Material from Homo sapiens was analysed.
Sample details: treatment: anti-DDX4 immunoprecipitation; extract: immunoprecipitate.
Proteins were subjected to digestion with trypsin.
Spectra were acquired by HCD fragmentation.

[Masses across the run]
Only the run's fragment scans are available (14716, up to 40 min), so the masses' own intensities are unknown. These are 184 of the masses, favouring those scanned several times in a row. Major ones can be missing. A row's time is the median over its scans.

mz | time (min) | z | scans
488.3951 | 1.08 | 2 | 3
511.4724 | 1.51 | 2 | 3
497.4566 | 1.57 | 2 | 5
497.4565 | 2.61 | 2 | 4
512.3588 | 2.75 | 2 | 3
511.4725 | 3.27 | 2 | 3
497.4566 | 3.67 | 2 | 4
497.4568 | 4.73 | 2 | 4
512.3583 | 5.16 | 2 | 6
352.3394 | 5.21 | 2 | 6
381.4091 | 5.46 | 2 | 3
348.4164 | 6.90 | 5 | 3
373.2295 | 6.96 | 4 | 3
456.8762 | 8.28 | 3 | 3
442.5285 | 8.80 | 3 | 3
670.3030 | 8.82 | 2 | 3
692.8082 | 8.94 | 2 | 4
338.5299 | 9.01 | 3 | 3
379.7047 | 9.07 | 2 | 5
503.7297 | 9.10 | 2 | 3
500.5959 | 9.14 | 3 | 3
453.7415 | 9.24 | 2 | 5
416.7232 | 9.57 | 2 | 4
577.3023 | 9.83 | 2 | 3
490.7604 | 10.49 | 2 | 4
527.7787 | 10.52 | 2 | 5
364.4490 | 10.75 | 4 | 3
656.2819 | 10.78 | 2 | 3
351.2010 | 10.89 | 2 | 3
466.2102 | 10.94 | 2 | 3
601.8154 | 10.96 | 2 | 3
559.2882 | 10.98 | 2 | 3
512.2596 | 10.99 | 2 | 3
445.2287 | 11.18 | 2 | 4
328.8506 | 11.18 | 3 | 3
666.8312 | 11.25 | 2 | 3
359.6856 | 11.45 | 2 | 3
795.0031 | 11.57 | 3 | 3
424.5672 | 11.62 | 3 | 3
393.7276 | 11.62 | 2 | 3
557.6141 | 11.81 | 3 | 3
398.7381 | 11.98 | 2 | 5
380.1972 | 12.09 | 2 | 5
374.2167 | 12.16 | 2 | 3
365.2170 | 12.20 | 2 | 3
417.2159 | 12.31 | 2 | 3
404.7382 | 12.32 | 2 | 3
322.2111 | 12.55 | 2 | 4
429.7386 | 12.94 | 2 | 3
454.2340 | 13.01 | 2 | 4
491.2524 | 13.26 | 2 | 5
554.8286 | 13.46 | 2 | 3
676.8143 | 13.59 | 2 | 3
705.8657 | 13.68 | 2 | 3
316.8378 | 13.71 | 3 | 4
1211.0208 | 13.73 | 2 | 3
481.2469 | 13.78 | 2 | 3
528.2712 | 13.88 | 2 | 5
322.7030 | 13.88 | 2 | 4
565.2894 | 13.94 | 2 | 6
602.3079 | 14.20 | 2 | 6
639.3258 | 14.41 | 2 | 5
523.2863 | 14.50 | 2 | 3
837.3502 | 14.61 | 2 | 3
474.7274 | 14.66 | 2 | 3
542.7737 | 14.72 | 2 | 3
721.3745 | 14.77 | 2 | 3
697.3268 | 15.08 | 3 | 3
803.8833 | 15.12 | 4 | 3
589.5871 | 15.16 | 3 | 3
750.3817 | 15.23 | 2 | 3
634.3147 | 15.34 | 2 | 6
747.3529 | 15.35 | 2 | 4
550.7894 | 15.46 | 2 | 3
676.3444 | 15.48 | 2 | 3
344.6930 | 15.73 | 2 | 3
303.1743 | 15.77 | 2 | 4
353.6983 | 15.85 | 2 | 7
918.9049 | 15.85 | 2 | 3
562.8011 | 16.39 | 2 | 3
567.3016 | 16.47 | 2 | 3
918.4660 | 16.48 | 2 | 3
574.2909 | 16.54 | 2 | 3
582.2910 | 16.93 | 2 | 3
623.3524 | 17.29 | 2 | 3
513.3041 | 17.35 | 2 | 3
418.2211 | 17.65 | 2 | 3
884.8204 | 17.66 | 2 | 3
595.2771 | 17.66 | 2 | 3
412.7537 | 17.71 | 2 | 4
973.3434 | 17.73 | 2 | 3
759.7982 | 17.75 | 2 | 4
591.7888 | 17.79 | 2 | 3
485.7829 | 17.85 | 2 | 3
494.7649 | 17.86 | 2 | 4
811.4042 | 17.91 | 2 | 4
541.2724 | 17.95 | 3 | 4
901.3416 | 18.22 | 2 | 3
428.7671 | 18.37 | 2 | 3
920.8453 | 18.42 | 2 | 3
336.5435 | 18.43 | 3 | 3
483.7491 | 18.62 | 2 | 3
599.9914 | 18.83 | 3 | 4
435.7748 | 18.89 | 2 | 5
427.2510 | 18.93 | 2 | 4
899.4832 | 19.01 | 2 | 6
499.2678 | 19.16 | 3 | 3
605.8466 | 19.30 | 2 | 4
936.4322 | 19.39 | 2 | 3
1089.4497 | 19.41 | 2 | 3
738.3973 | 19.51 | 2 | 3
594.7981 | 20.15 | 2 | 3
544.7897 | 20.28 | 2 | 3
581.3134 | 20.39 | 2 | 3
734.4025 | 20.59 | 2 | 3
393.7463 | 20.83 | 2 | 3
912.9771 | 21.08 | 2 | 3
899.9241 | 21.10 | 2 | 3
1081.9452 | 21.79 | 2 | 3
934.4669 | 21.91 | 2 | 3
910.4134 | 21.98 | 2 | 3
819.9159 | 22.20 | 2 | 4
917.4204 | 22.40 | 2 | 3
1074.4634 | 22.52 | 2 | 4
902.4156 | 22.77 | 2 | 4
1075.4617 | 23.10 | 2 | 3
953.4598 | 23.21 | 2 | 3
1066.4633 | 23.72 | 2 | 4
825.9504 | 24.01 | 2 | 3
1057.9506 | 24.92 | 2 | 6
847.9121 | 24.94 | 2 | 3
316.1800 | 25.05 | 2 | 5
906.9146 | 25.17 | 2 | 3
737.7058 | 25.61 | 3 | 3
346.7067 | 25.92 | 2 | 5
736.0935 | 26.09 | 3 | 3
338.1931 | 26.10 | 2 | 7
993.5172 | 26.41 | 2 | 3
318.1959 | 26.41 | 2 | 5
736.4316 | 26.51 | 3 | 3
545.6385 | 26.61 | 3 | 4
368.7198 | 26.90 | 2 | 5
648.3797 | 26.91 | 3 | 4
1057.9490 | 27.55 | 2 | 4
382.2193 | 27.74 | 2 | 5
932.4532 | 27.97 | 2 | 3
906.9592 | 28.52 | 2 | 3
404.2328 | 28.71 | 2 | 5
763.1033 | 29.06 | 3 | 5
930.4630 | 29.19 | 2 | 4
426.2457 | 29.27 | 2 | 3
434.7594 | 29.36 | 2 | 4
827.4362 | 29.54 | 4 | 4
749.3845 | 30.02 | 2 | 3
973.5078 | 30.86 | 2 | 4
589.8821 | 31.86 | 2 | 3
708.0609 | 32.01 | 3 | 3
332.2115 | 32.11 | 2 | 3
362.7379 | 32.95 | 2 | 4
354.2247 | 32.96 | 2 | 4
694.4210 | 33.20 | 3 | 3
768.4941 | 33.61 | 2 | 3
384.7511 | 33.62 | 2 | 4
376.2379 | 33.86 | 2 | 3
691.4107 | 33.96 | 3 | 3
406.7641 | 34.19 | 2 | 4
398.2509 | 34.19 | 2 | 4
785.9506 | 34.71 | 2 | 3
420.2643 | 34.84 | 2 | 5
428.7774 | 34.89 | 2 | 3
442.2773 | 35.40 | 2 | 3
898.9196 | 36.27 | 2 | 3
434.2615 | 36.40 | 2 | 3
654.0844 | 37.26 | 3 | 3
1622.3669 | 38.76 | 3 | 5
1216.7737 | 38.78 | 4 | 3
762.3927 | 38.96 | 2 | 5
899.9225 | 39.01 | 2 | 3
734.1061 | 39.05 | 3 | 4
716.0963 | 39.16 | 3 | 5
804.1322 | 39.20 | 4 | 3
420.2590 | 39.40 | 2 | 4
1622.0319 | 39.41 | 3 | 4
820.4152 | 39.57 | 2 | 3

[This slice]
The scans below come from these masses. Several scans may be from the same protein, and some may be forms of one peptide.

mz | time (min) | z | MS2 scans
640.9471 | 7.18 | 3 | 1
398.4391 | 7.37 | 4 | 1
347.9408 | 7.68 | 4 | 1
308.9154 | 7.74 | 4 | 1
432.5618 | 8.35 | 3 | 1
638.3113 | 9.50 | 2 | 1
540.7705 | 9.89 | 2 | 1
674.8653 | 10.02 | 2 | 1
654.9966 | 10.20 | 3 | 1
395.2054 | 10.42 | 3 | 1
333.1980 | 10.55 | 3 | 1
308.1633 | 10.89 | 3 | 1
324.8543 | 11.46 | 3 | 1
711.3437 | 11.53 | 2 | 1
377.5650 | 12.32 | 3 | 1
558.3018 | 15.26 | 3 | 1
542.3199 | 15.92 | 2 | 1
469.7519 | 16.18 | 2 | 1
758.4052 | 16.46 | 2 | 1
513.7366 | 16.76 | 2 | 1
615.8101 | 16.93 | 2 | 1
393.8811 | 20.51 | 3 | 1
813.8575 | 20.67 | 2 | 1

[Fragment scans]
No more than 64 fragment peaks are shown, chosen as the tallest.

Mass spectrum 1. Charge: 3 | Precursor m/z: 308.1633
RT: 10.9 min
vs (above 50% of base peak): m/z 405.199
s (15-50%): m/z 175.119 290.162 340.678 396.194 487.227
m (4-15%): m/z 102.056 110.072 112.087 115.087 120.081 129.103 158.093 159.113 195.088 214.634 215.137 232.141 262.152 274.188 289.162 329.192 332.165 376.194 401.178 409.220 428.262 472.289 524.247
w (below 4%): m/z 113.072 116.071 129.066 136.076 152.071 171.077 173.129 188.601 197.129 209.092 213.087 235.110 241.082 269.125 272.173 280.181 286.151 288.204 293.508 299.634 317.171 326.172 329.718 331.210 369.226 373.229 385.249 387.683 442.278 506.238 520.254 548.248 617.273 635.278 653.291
Fragment matches: y(1) +R 175.119, y(2) +S 262.152, y(3) +F 409.220, y(4) +D 524.247, y(5)(2+) +R 340.678, y(6)(2+) +E 405.199, y(1)-17 158.093, y(4)-18 506.238, y(5)-17(2+) 332.165, y(6)-18(2+) 396.194, a(2) 215.137, internal FS 235.110, internal ER 286.151, internal ERD 401.178, internal ERDF 548.248, imm. E 102.056, imm. R-17 112.087, imm. F 120.081
Assignment: LERDFSR (prob. 0.99)
Protein: Unconventional myosin-Ib (MYO1B, O43795)

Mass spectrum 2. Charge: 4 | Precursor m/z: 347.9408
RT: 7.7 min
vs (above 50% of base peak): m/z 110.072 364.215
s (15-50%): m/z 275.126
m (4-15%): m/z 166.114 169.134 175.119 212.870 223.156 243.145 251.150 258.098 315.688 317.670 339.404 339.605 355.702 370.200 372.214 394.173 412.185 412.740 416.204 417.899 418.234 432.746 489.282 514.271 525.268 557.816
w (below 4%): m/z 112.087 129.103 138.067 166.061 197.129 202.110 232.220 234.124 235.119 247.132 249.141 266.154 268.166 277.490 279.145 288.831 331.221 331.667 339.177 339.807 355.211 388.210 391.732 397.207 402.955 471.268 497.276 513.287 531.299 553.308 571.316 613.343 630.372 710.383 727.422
Fragment matches: y(1) +R 175.119, y(2) +R 331.221, y(2)(2+) 166.114, y(4) +AE 531.299, y(4)(2+) 266.154, y(5) +V 630.372, y(5)(2+) 315.688, y(6) +P 727.422, y(6)(2+) 364.215, y(6)(3+) 243.145, y(7)(2+) +H 432.746, y(7)(3+) 288.831, y(8)(2+) +L 489.282, y(9)(2+) +H 557.816, y(9)(3+) 372.214, y(10)(3+) +H 417.899, b(2) +HH 275.126, b(2)(2+) 138.067, b(3) +H 412.185, b(4) +L 525.268, b(5)(2+) +H 331.667, y(4)-18 513.287, y(4)-17 514.271, y(5)-17 613.343, y(6)-18(2+) 355.211, y(6)-17(2+) 355.702, b(3)-18 394.173, a(2) 247.132, a(4) 497.276, internal PV-28 169.134, internal PV 197.129, internal HL-28 223.156, internal HP 235.119, internal HL 251.150, internal PVA 268.166, internal HHL 388.210, internal PVAE 397.207, internal PVAER 553.308, imm. H 110.072, imm. R-17 112.087, y(10)(3+) M+1 418.234
Assignment: HHHLHPVAERR (prob. 0.99)
Protein: Microtubule cross-linking factor 1 (MTCL1, Q9Y4B5)

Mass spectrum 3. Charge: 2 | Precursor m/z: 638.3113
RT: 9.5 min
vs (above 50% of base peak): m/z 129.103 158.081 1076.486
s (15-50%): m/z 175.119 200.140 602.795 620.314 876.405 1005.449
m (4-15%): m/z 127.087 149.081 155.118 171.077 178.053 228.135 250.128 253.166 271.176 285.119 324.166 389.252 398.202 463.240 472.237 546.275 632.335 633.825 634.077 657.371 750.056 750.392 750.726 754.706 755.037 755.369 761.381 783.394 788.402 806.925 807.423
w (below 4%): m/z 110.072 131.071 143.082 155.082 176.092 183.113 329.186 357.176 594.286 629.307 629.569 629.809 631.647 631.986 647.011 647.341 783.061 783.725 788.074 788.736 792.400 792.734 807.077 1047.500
Fragment matches: y(1) +R 175.119, y(3) +TL 389.252, y(5) +NE 632.335, y(6) +E 761.381, y(7) +D 876.405, y(8) +E 1005.449, y(9) +A 1076.486, y(10)(2+) +K 602.795, b(2) +AK 200.140, b(3) +A 271.176, y(10)-17(2+) 594.286, b(2)-17 183.113, b(3)-18 253.166, precursor-18(2+) 629.307, precursor-18(2+) M+1 629.809
Assignment: AKAEDENETLR (prob. 0.99)
Protein: Microtubule cross-linking factor 1 (MTCL1, Q9Y4B5)

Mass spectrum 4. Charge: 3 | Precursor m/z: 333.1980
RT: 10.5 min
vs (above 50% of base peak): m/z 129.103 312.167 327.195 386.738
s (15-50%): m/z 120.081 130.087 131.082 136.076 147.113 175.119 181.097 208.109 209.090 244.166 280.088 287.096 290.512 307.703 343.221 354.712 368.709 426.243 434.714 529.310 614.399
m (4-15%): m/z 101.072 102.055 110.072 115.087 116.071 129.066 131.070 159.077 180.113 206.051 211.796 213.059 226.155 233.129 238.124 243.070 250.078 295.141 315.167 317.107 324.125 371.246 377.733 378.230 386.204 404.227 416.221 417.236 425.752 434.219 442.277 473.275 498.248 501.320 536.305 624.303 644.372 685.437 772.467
Fragment matches: y(1) +K 147.113, y(2) +P 244.166, y(5) +TRL 614.399, y(5)(2+) 307.703, y(6) +A 685.437, y(6)(2+) 343.221, y(7) +S 772.467, y(7)(2+) 386.738, y(8)(3+) +P 290.512, b(8)(2+) 426.243, y(1)-18 129.103, y(1)-17 130.087, y(2)-18 226.155, y(7)-18(2+) 377.733, b(2)-18 208.109, b(2)-17 209.090, b(3)-18 295.141, b(6)-18(2+) 312.167, b(7)-18(2+) 368.709, b(8)-18(2+) 417.236, a(1) 101.072, precursor-18(3+) 327.195, internal SA-28 131.082, internal SA 159.077, internal ATRL 442.277
Assignment: QPSATRLPK (prob. 0.99)
Protein: Mitotic-spindle organizing protein 2A (MZT2A, Q6P582) (or a close relative)

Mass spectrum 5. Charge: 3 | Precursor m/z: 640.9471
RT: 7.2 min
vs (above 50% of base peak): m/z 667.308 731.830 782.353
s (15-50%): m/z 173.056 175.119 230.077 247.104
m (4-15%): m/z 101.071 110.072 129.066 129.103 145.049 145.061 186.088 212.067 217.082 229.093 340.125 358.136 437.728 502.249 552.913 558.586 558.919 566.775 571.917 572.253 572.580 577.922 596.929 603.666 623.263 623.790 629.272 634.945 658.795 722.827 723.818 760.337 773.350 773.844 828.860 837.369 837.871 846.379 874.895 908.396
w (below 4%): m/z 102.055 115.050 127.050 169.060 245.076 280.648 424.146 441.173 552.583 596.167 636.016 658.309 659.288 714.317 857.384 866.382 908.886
Fragment matches: y(1) +R 175.119, y(4)(2+) +NRD 280.648, y(7)(2+) +GKE 437.728, y(8)(2+) +E 502.249, y(9)(2+) +E 566.775, y(10)(2+) +N 623.790, y(11)(2+) +S 667.308, y(12)(2+) +E 731.830, y(13)(2+) +T 782.353, y(14)(2+) +Q 846.379, y(15)(2+) +G 874.895, b(2) +DG 173.056, b(3) +G 230.077, b(4) +Q 358.136, y(11)-18(2+) 658.309, y(11)-17(2+) 658.795, y(12)-18(2+) 722.827, y(13)-18(2+) 773.350, y(13)-17(2+) 773.844, y(14)-17(2+) 837.871, y(15)-17(2+) 866.382, b(3)-18 212.067, b(4)-18 340.125, b(5)-18 441.173, a(2) 145.061, precursor-18(3+) 634.945, internal GG 115.050, internal GQ 186.088, internal ES 217.082, imm. Q 101.071, imm. E 102.055
Assignment: DGGQTESNEEGKENRDR (prob. 0.99)
Protein: Ubiquitin-associated protein 2-like (UBAP2L, Q14157)

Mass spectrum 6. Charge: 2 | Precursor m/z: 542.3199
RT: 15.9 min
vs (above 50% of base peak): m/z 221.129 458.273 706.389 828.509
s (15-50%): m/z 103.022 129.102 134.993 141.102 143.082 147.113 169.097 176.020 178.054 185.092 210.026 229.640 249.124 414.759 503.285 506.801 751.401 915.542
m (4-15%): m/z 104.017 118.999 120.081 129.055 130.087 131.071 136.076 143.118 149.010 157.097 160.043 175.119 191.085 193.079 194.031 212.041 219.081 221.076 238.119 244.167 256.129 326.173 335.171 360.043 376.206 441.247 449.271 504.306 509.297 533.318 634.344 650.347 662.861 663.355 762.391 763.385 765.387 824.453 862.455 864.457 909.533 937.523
Fragment matches: y(1) +K 147.113, y(7) 828.509, y(7)(2+) 414.759, y(8) +S 915.542, y(8)(2+) 458.273, y(9)(2+) +P 506.801, b(2) +AP 169.097, b(3) +S 256.129, b(9) 937.523, y(1)-18 129.102, y(1)-17 130.087, y(8)-18(2+) 449.271, b(3)-18 238.119, b(4)-18 335.171, a(2) 141.102, a(9) 909.533, precursor-18(2+) 533.318, internal PS-28 157.097, internal PS 185.092, imm. F 120.081
Assignment: APSPARPFLK (prob. 0.99)
Protein: Microtubule cross-linking factor 1 (MTCL1, Q9Y4B5)

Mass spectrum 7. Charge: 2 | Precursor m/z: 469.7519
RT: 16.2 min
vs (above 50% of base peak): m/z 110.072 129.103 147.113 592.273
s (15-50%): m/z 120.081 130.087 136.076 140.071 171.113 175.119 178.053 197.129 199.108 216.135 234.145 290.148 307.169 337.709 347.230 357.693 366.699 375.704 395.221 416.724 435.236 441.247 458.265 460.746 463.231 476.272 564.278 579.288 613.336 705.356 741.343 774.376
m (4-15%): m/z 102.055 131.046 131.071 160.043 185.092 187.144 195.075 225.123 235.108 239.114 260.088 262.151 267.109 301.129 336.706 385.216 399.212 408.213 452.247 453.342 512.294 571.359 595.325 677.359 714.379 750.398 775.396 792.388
Fragment matches: y(1) +K 147.113, y(2) +S 234.145, y(3) +L 347.230, y(4) +E 476.272, y(5) +H 613.336, y(5)(2+) 307.169, y(6) +T 714.379, y(6)(2+) 357.693, b(2) +(pyro)-QL 225.123, b(4) +TH 463.231, b(5) +E 592.273, b(6) +L 705.356, b(7) +S 792.388, y(1)-18 129.103, y(1)-17 130.087, y(2)-18 216.135, y(4)-18 458.265, y(5)-18 595.325, b(7)-18 774.376, a(2) 197.129, a(4) 435.236, a(5) 564.278, a(6) 677.359, precursor-18(2+) 460.746, internal TH 239.114, internal HE 267.109, imm. E 102.055, imm. H 110.072
Assignment: (pyro)-QLTHELSK (prob. 0.99)
Protein: Microtubule cross-linking factor 1 (MTCL1, Q9Y4B5)

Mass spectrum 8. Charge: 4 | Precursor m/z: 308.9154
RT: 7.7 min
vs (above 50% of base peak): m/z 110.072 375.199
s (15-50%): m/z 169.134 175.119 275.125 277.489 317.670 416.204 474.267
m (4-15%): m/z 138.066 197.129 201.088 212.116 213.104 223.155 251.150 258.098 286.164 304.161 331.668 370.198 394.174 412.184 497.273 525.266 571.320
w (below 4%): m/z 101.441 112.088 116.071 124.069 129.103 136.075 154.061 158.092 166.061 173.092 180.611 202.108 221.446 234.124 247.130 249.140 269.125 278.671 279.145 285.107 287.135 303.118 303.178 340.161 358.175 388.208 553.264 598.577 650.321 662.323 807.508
Relative to scan 2, this peptide measures about 156.10 Da lighter. The peaks in common include that scan's b(2), b(2)(2+), b(3), b(4), b(5)(2+) and y(1). Shifted by that mass, divided by the ion's charge: that scan's y(4) to 375.199 (y(3) here), y(5) to 474.267 (y(4) here), y(6) to 571.320 (y(5) here), y(6)(2+) to 286.164 (y(5)(2+) here).
Fragment matches: y(1) +R 175.119, y(2) +E 304.161, y(3) +A 375.199, y(4) +V 474.267, y(5) +P 571.320, y(5)(2+) 286.164, b(2) +HH 275.125, b(2)(2+) 138.066, b(3) +H 412.184, b(4) +L 525.266, b(5) +H 662.323, b(5)(2+) 331.668, b(5)(3+) 221.446, y(1)-17 158.092, y(2)-17 287.135, y(3)-17 358.175, b(3)-18 394.174, a(2) 247.130, a(4) 497.273, internal PV-28 169.134, internal AE-28 173.092, internal PV 197.129, internal AE 201.088, internal HL-28 223.155, internal HL 251.150, internal HHL 388.208, imm. H 110.072, imm. R-17 112.088
Assignment: HHHLHPVAER (prob. 0.99)
Protein: Microtubule cross-linking factor 1 (MTCL1, Q9Y4B5)

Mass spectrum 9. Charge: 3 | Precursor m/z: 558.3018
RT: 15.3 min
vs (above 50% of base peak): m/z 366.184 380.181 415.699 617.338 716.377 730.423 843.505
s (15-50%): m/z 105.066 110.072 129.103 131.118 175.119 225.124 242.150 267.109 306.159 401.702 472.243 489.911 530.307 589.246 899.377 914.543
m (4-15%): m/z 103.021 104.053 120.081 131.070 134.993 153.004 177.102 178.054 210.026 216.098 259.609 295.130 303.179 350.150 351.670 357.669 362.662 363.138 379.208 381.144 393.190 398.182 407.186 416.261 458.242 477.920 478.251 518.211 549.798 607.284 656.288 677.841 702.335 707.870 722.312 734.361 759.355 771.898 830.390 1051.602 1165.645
Fragment matches: y(1) +R 175.119, y(2) +Q 303.179, y(3) +I 416.261, y(4) +N 530.307, y(5) +S 617.338, y(6) +L 730.423, y(7) +L 843.505, y(8) +A 914.543, y(9) +H 1051.602, y(10) +N 1165.645, y(12)(2+) +HE 716.377, y(12)(3+) 477.920, b(2) +LQ 242.150, b(3) +H 379.208, b(6) +ENH 759.355, b(6)(2+) 380.181, b(7) +A 830.390, b(7)(2+) 415.699, b(8)(2+) +L 472.243, y(12)-17(2+) 707.870, y(13)-17(2+) 771.898, b(2)-17 225.124, b(7)-17(2+) 407.186, internal HE 267.109, internal HENH 518.211, imm. H 110.072, y(12)(3+) M+1 478.251
Assignment: LQHENHALLSNIQR (prob. 0.99)
Protein: Microtubule cross-linking factor 1 (MTCL1, Q9Y4B5)

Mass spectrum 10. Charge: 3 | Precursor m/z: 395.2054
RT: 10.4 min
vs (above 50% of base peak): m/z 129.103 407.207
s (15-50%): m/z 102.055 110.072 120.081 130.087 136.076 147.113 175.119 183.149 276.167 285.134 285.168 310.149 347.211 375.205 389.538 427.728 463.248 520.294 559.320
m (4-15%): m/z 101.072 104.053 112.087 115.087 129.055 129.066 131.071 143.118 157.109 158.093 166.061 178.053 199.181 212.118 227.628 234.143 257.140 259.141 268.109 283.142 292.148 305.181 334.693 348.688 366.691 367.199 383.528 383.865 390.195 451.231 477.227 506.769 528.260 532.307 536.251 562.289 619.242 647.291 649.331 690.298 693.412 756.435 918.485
Fragment matches: y(1) +R 175.119, y(2) +T 276.167, y(3) +M 407.207, y(4) +I 520.294, y(5) +E 649.331, y(8)(2+) +KM(ox)M 528.260, b(2)(2+) +KK 129.103, y(1)-18 157.109, y(1)-17 158.093, y(2)-17 259.141, b(5)-17 647.291, imm. E 102.055, imm. M 104.053, imm. R-17 112.087
Assignment: KKM(ox)MEIMTR (prob. 0.50); or KKMM(ox)EIMTR (prob. 0.50)
Protein: Small ribosomal subunit protein eS1 (RPS3A, P61247)

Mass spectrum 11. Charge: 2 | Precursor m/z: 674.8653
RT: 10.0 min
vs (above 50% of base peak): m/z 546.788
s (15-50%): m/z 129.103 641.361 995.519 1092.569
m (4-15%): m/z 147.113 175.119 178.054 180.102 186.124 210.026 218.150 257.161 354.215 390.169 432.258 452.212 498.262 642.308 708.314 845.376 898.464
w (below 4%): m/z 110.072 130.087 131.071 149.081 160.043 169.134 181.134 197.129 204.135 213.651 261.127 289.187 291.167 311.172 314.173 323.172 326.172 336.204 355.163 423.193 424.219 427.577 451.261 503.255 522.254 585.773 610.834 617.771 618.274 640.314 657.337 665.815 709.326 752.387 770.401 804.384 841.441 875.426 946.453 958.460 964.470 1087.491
Fragment matches: y(1) +K 147.113, y(2) +A 218.150, y(3) +A 289.187, y(7) 641.361, y(8) +E 770.401, y(9) +A 841.441, y(10) +G 898.464, y(11) +P 995.519, y(11)(2+) 498.262, y(12) +P 1092.569, y(12)(2+) 546.788, y(13)(2+) +K 610.834, b(3) +AGK 257.161, b(4) +P 354.215, y(1)-18 129.103, y(1)-17 130.087, y(8)-18 752.387, b(4)-18 336.204, internal GK 186.124, internal PPGA 323.172, internal PGAE 355.163, internal PPSAA 424.219, internal PPGAE 452.212
Assignment: AGKPPGAEPPSAAAK (prob. 0.99)
Protein: Microtubule cross-linking factor 1 (MTCL1, Q9Y4B5)

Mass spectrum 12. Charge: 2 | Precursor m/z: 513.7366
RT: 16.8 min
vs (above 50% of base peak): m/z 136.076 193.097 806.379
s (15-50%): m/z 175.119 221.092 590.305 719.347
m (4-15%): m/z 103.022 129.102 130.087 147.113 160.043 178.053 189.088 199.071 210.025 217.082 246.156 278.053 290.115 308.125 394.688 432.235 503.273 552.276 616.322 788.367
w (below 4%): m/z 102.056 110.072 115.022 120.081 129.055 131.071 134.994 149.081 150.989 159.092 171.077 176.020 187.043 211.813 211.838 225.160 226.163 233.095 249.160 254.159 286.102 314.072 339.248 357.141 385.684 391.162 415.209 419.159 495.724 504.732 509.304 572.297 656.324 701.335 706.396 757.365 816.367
Fragment matches: y(1) +R 175.119, y(2) +A 246.156, y(3) +W 432.235, y(4) +A 503.273, y(5) +S 590.305, y(6) +E 719.347, y(7) +S 806.379, b(2) +GY 221.092, b(3) +S 308.125, y(3)-17 415.209, y(5)-18 572.297, y(6)-18 701.335, y(7)-18 788.367, y(7)-18(2+) 394.688, b(3)-18 290.115, b(4)-18 419.159, a(2) 193.097, precursor-18(2+) 504.732, internal SE-28 189.088, internal SE-18 199.071, internal SE 217.082, imm. E 102.056, imm. Y 136.076, imm. W 159.092
Assignment: GYSESAWAR (prob. 0.99)
Protein: Microtubule cross-linking factor 1 (MTCL1, Q9Y4B5)

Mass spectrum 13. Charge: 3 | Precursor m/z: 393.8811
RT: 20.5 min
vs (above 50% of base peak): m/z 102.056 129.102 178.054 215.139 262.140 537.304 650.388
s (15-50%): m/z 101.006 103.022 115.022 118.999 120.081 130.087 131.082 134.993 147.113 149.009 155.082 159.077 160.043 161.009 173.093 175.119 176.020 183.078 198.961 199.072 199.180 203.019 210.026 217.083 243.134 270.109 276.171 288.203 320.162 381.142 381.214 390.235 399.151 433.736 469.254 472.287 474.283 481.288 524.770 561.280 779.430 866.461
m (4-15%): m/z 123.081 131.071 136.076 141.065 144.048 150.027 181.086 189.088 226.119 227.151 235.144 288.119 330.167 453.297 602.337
Fragment matches: y(1) +K 147.113, y(2) +D 262.140, y(3) +K 390.235, y(4) +F 537.304, y(5) +L 650.388, y(6) +E 779.430, y(7) +S 866.461, y(7)(2+) 433.736, y(8)(2+) +A 469.254, b(2) +LE 243.134, y(1)-18 129.102, y(1)-17 130.087, y(6)-18(2+) 381.214, y(9)-18(2+) 524.770, a(2) 215.139, internal EAS-18 270.109, internal EAS 288.119, internal SEL 330.167, imm. E 102.056, imm. F 120.081
Assignment: LEASELFKDK (prob. 0.99)
Protein: Unconventional myosin-Ib (MYO1B, O43795)

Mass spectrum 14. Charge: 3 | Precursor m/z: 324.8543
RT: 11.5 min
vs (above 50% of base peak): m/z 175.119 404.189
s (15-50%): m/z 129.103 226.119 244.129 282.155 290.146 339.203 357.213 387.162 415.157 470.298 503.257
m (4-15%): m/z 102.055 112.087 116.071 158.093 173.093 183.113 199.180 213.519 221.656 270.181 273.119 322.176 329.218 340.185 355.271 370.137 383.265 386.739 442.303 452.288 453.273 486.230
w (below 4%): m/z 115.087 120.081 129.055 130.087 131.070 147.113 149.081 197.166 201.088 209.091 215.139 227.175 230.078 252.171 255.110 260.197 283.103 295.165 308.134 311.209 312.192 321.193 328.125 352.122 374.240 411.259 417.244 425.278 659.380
Fragment matches: y(1) +R 175.119, y(2) +D 290.146, y(3) +N 404.189, y(4) +V 503.257, b(2) +DK 244.129, b(3) +I 357.213, b(4) +I 470.298, y(1)-17 158.093, y(2)-17 273.119, y(3)-17 387.162, y(4)-17 486.230, b(2)-18 226.119, b(3)-18 339.203, b(3)-17 340.185, b(4)-18 452.288, b(4)-17 453.273, a(3) 329.218, a(4) 442.303, internal II-28 199.180, internal II 227.175, internal ND 230.078, internal KII 355.271, imm. R-17 112.087
Assignment: DKIIVNDR (prob. 0.99)
Protein: RNA-splicing ligase RtcB homolog (RTCB, Q9Y3I0)

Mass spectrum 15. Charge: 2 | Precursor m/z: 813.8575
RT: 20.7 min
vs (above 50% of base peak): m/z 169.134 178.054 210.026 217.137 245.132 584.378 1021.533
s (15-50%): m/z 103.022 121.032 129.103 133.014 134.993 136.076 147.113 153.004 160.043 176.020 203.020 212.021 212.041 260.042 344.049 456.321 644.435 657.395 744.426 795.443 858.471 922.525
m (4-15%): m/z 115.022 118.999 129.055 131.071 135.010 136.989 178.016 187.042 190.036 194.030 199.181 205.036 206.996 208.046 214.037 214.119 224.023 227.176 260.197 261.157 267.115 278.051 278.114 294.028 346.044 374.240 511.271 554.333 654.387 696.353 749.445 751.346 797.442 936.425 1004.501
Fragment matches: no ion series assigned
Assignment: no peptide assigned

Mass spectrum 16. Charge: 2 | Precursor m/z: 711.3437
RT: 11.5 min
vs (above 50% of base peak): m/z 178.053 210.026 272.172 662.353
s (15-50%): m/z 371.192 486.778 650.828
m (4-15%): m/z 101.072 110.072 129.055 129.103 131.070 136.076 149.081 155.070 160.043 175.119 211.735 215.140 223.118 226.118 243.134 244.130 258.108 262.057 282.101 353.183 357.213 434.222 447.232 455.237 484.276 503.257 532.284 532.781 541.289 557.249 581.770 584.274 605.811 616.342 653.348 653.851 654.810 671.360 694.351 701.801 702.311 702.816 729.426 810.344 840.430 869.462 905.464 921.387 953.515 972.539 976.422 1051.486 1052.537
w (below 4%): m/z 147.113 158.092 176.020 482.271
Fragment matches: y(1) +R 175.119, y(2) +P 272.172, y(6) 810.344, y(8) +LQ 1051.486, y(10)(2+) +EQ 654.810, b(2) +IE 243.134, b(3) +Q 371.192, b(4) +L 484.276, b(7) +QKE 869.462, y(1)-17 158.092, y(4)-98 455.237, y(5)-98 584.274, y(7)-98 840.430, y(7)-17 921.387, y(8)-98 953.515, y(9)-98(2+) 541.289, y(9)-17(2+) 581.770, y(10)-98(2+) 605.811, b(3)-18 353.183, b(9)-98 1052.537, a(2) 215.140, precursor-98(2+) 662.353, internal EQ 258.108, imm. Q 101.072
Assignment: IEQLQKENS(ph)PR (prob. 0.99)
Protein: Microtubule cross-linking factor 1 (MTCL1, Q9Y4B5)

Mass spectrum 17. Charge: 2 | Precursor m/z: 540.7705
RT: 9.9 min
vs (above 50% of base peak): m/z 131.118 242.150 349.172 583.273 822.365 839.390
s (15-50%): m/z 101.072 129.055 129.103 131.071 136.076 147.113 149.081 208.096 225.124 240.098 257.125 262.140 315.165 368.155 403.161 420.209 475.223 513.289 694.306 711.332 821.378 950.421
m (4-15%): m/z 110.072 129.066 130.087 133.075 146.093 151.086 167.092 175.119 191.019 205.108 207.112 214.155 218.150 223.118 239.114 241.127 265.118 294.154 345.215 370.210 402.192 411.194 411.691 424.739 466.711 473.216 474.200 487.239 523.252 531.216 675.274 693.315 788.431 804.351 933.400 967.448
Fragment matches: y(1) +K 147.113, y(2) +D 262.140, y(3) +S 349.172, y(4) +A 420.209, y(5) +Y 583.273, y(6) +Q 711.332, y(7) +Q 839.390, y(8) +Q 967.448, b(2) +LQ 242.150, b(3) +Q 370.210, y(1)-18 129.103, y(1)-17 130.087, y(6)-18 693.315, y(6)-17 694.306, y(7)-18 821.378, y(7)-17 822.365, y(7)-18(2+) 411.194, y(8)-17 950.421, y(8)-18(2+) 475.223, b(2)-17 225.124, a(2) 214.155, internal QQ 257.125, imm. Q 101.072, imm. Y 136.076
Assignment: LQQQYASDK (prob. 0.99)
Protein: Microtubule cross-linking factor 1 (MTCL1, Q9Y4B5)

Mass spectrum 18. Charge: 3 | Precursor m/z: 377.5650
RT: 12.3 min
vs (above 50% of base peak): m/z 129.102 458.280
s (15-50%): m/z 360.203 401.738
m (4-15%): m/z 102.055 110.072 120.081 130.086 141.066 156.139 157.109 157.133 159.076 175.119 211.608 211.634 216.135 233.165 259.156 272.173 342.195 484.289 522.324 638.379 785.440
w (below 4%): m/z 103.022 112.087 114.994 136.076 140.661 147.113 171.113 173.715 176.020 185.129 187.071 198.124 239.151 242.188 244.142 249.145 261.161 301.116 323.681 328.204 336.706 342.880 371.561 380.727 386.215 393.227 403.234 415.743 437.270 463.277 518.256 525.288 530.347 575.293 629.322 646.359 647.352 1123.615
Fragment matches: y(1) +R 175.119, y(2) +P 272.173, y(3) +N 386.215, y(5)(2+) +IR 328.204, y(6)(2+) +F 401.738, y(7)(2+) +I 458.280, y(8)(2+) +K 522.324, b(2) +SK 216.135, y(1)-18 157.109, y(4)-17 525.288, y(5)-17 638.379, y(6)-17 785.440, y(6)-17(2+) 393.227, b(2)-18 198.124, precursor-18(3+) 371.561, internal IF-28 233.165, internal KI 242.188, internal IF 261.161, internal IFIR 530.347, imm. R-17 112.087, imm. F 120.081
Assignment: SKIFIRNPR (prob. 0.99)
Protein: Unconventional myosin-Ib (MYO1B, O43795)

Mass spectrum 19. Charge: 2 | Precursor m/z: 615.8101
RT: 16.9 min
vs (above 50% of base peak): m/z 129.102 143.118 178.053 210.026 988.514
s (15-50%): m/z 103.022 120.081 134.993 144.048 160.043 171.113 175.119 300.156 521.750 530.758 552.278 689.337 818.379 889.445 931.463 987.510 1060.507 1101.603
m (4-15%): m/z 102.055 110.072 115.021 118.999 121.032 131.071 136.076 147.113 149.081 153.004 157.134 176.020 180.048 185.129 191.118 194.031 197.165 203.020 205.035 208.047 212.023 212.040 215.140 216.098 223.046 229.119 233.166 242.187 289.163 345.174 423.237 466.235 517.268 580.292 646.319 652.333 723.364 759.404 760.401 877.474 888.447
Fragment matches: y(1) +R 175.119, y(3) +TF 423.237, y(4) +E 552.278, y(5) +H 689.337, y(5)(2+) 345.174, y(6) +E 818.379, y(7) +L 931.463, y(7)(2+) 466.235, y(8) +E 1060.507, y(8)(2+) 530.758, y(9)(2+) +V 580.292, b(2) +AV 171.113, b(3) +E 300.156, y(8)-18(2+) 521.750, a(2) 143.118, imm. E 102.055, imm. H 110.072, imm. F 120.081
Assignment: AVELEHETFR (prob. 0.99)
Protein: ATP-dependent DNA helicase Q5 (RECQL5, O94762)

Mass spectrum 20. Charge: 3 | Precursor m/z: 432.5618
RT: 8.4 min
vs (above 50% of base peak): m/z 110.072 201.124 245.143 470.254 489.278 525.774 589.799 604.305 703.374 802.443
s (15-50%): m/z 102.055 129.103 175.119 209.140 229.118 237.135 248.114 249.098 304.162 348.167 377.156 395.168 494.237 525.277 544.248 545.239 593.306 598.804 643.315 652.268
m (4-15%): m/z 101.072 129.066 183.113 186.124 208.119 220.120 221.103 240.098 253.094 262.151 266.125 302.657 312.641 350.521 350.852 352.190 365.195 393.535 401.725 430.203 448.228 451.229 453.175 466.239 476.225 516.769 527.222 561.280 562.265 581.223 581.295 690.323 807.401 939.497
Fragment matches: y(1) +R 175.119, y(2) +E 304.162, y(4) +GK 489.278, y(4)(2+) 245.143, y(5) +D 604.305, y(5)(2+) 302.657, y(6) +V 703.374, y(6)(2+) 352.190, y(7) +V 802.443, y(7)(2+) 401.725, y(8) +H 939.497, y(8)(2+) 470.254, y(10)(2+) +EQ 598.804, b(2) +VE 229.118, b(4) +QH 494.237, b(5) +V 593.306, b(7) +VD 807.401, b(10)(2+) +GKE 561.280, y(3)-17(2+) 208.119, y(9)-18(2+) 525.277, y(9)-17(2+) 525.774, y(10)-18(2+) 589.799, b(4)-18 476.225, a(2) 201.124, a(4) 466.239, internal GK 186.124, internal HV-28 209.140, internal HV 237.135, internal QH 266.125, internal QHV 365.195, internal EQH-18 377.156, internal EQH 395.168, internal HVVD 451.229, imm. Q 101.072, imm. E 102.055, imm. H 110.072
Assignment: VEQHVVDGKER (prob. 0.99)
Protein: RNA-splicing ligase RtcB homolog (RTCB, Q9Y3I0)

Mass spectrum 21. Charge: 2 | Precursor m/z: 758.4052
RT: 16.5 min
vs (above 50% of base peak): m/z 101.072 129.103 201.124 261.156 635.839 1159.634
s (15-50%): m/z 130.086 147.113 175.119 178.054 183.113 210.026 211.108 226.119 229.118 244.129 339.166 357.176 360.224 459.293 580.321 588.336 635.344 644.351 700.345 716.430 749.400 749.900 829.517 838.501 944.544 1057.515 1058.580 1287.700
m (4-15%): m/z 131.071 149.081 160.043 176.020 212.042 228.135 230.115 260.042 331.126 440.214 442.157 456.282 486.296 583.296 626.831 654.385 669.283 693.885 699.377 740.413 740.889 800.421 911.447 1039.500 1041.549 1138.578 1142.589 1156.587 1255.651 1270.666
Fragment matches: y(1) +K 147.113, y(2) +N 261.156, y(3) +V 360.224, y(4) +V 459.293, y(5) +E 588.336, y(6) +K 716.430, y(7) +L 829.517, y(8) +D 944.544, y(9) +N 1058.580, y(10) +T 1159.634, y(10)(2+) 580.321, y(11) +Q 1287.700, y(11)(2+) 644.351, y(12)(2+) +V 693.885, b(2) +EV 229.118, b(3) +Q 357.176, b(9) 1057.515, b(10) +V 1156.587, b(11) +V 1255.651, y(1)-18 129.103, y(1)-17 130.086, y(2)-17 244.129, y(11)-17 1270.666, y(11)-18(2+) 635.344, y(11)-17(2+) 635.839, b(2)-18 211.108, b(3)-18 339.166, b(4)-18 440.214, b(6)-18 669.283, b(8)-17 911.447, b(9)-18 1039.500, b(10)-18 1138.578, a(2) 201.124, precursor-18(2+) 749.400, internal VQ 228.135, internal QT 230.115, internal TND 331.126, internal KEVV 456.282, imm. Q 101.072, precursor-18(2+) M+1 749.900
Assignment: EVQTNDLKEVVNK (prob. 0.99)
Protein: Small ribosomal subunit protein eS1 (RPS3A, P61247)

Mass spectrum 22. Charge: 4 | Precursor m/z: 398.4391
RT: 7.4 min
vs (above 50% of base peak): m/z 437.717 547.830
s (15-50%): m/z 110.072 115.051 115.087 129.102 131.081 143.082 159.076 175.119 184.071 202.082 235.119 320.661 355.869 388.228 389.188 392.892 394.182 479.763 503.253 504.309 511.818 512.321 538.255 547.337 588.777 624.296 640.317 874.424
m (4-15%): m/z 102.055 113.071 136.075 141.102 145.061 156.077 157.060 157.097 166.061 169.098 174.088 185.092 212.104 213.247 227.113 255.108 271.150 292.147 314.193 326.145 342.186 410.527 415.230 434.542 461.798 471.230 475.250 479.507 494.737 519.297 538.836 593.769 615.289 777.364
Fragment matches: y(1) +R 175.119, y(3) +NV 388.228, y(4) +D 503.253, y(5) +H 640.317, y(5)(2+) 320.661, y(6) +H 777.364, y(6)(2+) 389.188, y(7) +P 874.424, y(7)(2+) 437.717, y(7)(3+) 292.147, y(8)(2+) +N 494.737, y(9)(2+) +S 538.255, y(10)(2+) +T 588.777, y(11)(2+) +A 624.296, b(2) +GG 115.051, b(3) +S 202.082, y(11)-18(2+) 615.289, b(3)-18 184.071, b(4)-18 255.108, b(5)-18 326.145, a(3) 174.088, precursor-17(4+) 394.182, internal AA-28 115.087, internal SA-28 131.081, internal AA 143.082, internal GS 145.061, internal SA 159.076, internal NP 212.104, internal PH 235.119, imm. H 110.072
Assignment: GGSAAATSNPHHDNVR (prob. 0.99)
Protein: Mitochondrial fission factor (MFF, Q9GZY8)

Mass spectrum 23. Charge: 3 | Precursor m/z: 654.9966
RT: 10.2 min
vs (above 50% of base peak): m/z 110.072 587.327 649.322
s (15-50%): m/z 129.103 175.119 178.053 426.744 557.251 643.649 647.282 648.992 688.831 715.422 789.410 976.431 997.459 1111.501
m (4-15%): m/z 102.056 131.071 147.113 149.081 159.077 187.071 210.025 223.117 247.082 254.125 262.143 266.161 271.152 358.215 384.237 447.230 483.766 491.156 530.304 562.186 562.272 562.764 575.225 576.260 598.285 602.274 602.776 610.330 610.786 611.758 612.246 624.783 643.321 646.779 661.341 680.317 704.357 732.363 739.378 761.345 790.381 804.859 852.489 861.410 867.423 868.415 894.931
Fragment matches: y(1) +R 175.119, y(4) +NLQ 530.304, y(5) +G 587.327, y(6) +K 715.422, y(6)(2+) 358.215, y(7) +H 852.489, y(7)(2+) 426.744, y(8)(2+) +N 483.766, y(13)(2+) 790.381, b(2) +NR 271.152, b(3) +L 384.237, b(5) +PE 610.330, b(6) +E 739.378, b(7) +E 868.415, b(8) +E 997.459, b(9) +N 1111.501, b(10)(2+) +H 624.783, b(11)(2+) +K 688.831, b(15)(2+) 894.931, b(2)-17 254.125, b(11)-17(2+) 680.317, precursor-18(3+) 648.992, precursor-17(3+) 649.322, internal HK 266.161, imm. E 102.056, imm. H 110.072
Assignment: NRLPEEEENHKGNLQR (prob. 0.99)
Protein: Microtubule cross-linking factor 1 (MTCL1, Q9Y4B5)

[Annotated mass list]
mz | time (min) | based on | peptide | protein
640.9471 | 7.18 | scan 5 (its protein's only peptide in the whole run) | DGGQTESNEEGKENRDR | UBAP2L (rests on one peptide)
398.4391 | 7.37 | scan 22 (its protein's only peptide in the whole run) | GGSAAATSNPHHDNVR | MFF (rests on one peptide)
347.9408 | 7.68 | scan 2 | HHHLHPVAERR | MTCL1
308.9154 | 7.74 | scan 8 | HHHLHPVAER | MTCL1
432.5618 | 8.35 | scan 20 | VEQHVVDGKER | RTCB
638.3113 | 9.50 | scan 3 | AKAEDENETLR | MTCL1
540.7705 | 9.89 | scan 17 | LQQQYASDK | MTCL1
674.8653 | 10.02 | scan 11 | AGKPPGAEPPSAAAK | MTCL1
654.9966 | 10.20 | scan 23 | NRLPEEEENHKGNLQR | MTCL1
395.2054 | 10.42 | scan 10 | KKM(ox)MEIMTR (site uncertain) | RPS3A
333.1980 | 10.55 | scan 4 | QPSATRLPK | MZT2A (or a close relative)
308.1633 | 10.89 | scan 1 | LERDFSR | MYO1B
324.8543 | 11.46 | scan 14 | DKIIVNDR | RTCB
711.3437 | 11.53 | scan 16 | IEQLQKENS(ph)PR | MTCL1
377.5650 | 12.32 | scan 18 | SKIFIRNPR | MYO1B
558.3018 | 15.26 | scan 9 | LQHENHALLSNIQR | MTCL1
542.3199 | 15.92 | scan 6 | APSPARPFLK | MTCL1
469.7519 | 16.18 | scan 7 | (pyro)-QLTHELSK | MTCL1
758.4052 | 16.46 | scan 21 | EVQTNDLKEVVNK | RPS3A
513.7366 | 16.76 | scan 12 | GYSESAWAR | MTCL1
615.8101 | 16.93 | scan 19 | AVELEHETFR | RECQL5
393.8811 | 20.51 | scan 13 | LEASELFKDK | MYO1B
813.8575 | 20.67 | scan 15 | unknown | -

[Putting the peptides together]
- Scans 1, 13 and 18: 3 peptides of Unconventional myosin-Ib (MYO1B, O43795). These scans cover residues 225-231, 683-691 and 942-951 of its 1136 residues.
- Scans 2, 3, 6, 7, 8, 9, 11, 12, 16, 17 and 23: 11 peptides of Microtubule cross-linking factor 1 (MTCL1, Q9Y4B5). These scans cover residues 26-36, 41-50, 144-158, 447-457, 661-668, 715-728, 1163-1171, 1270-1280, 1367-1382 and 1737-1745 of its 1905 residues.
- Scans 10 and 21: 2 peptides of Small ribosomal subunit protein eS1 (RPS3A, P61247). These scans cover residues 166-187 of its 264 residues.
- Scans 14 and 20: 2 peptides of RNA-splicing ligase RtcB homolog (RTCB, Q9Y3I0). These scans cover residues 284-291 and 358-368 of its 505 residues.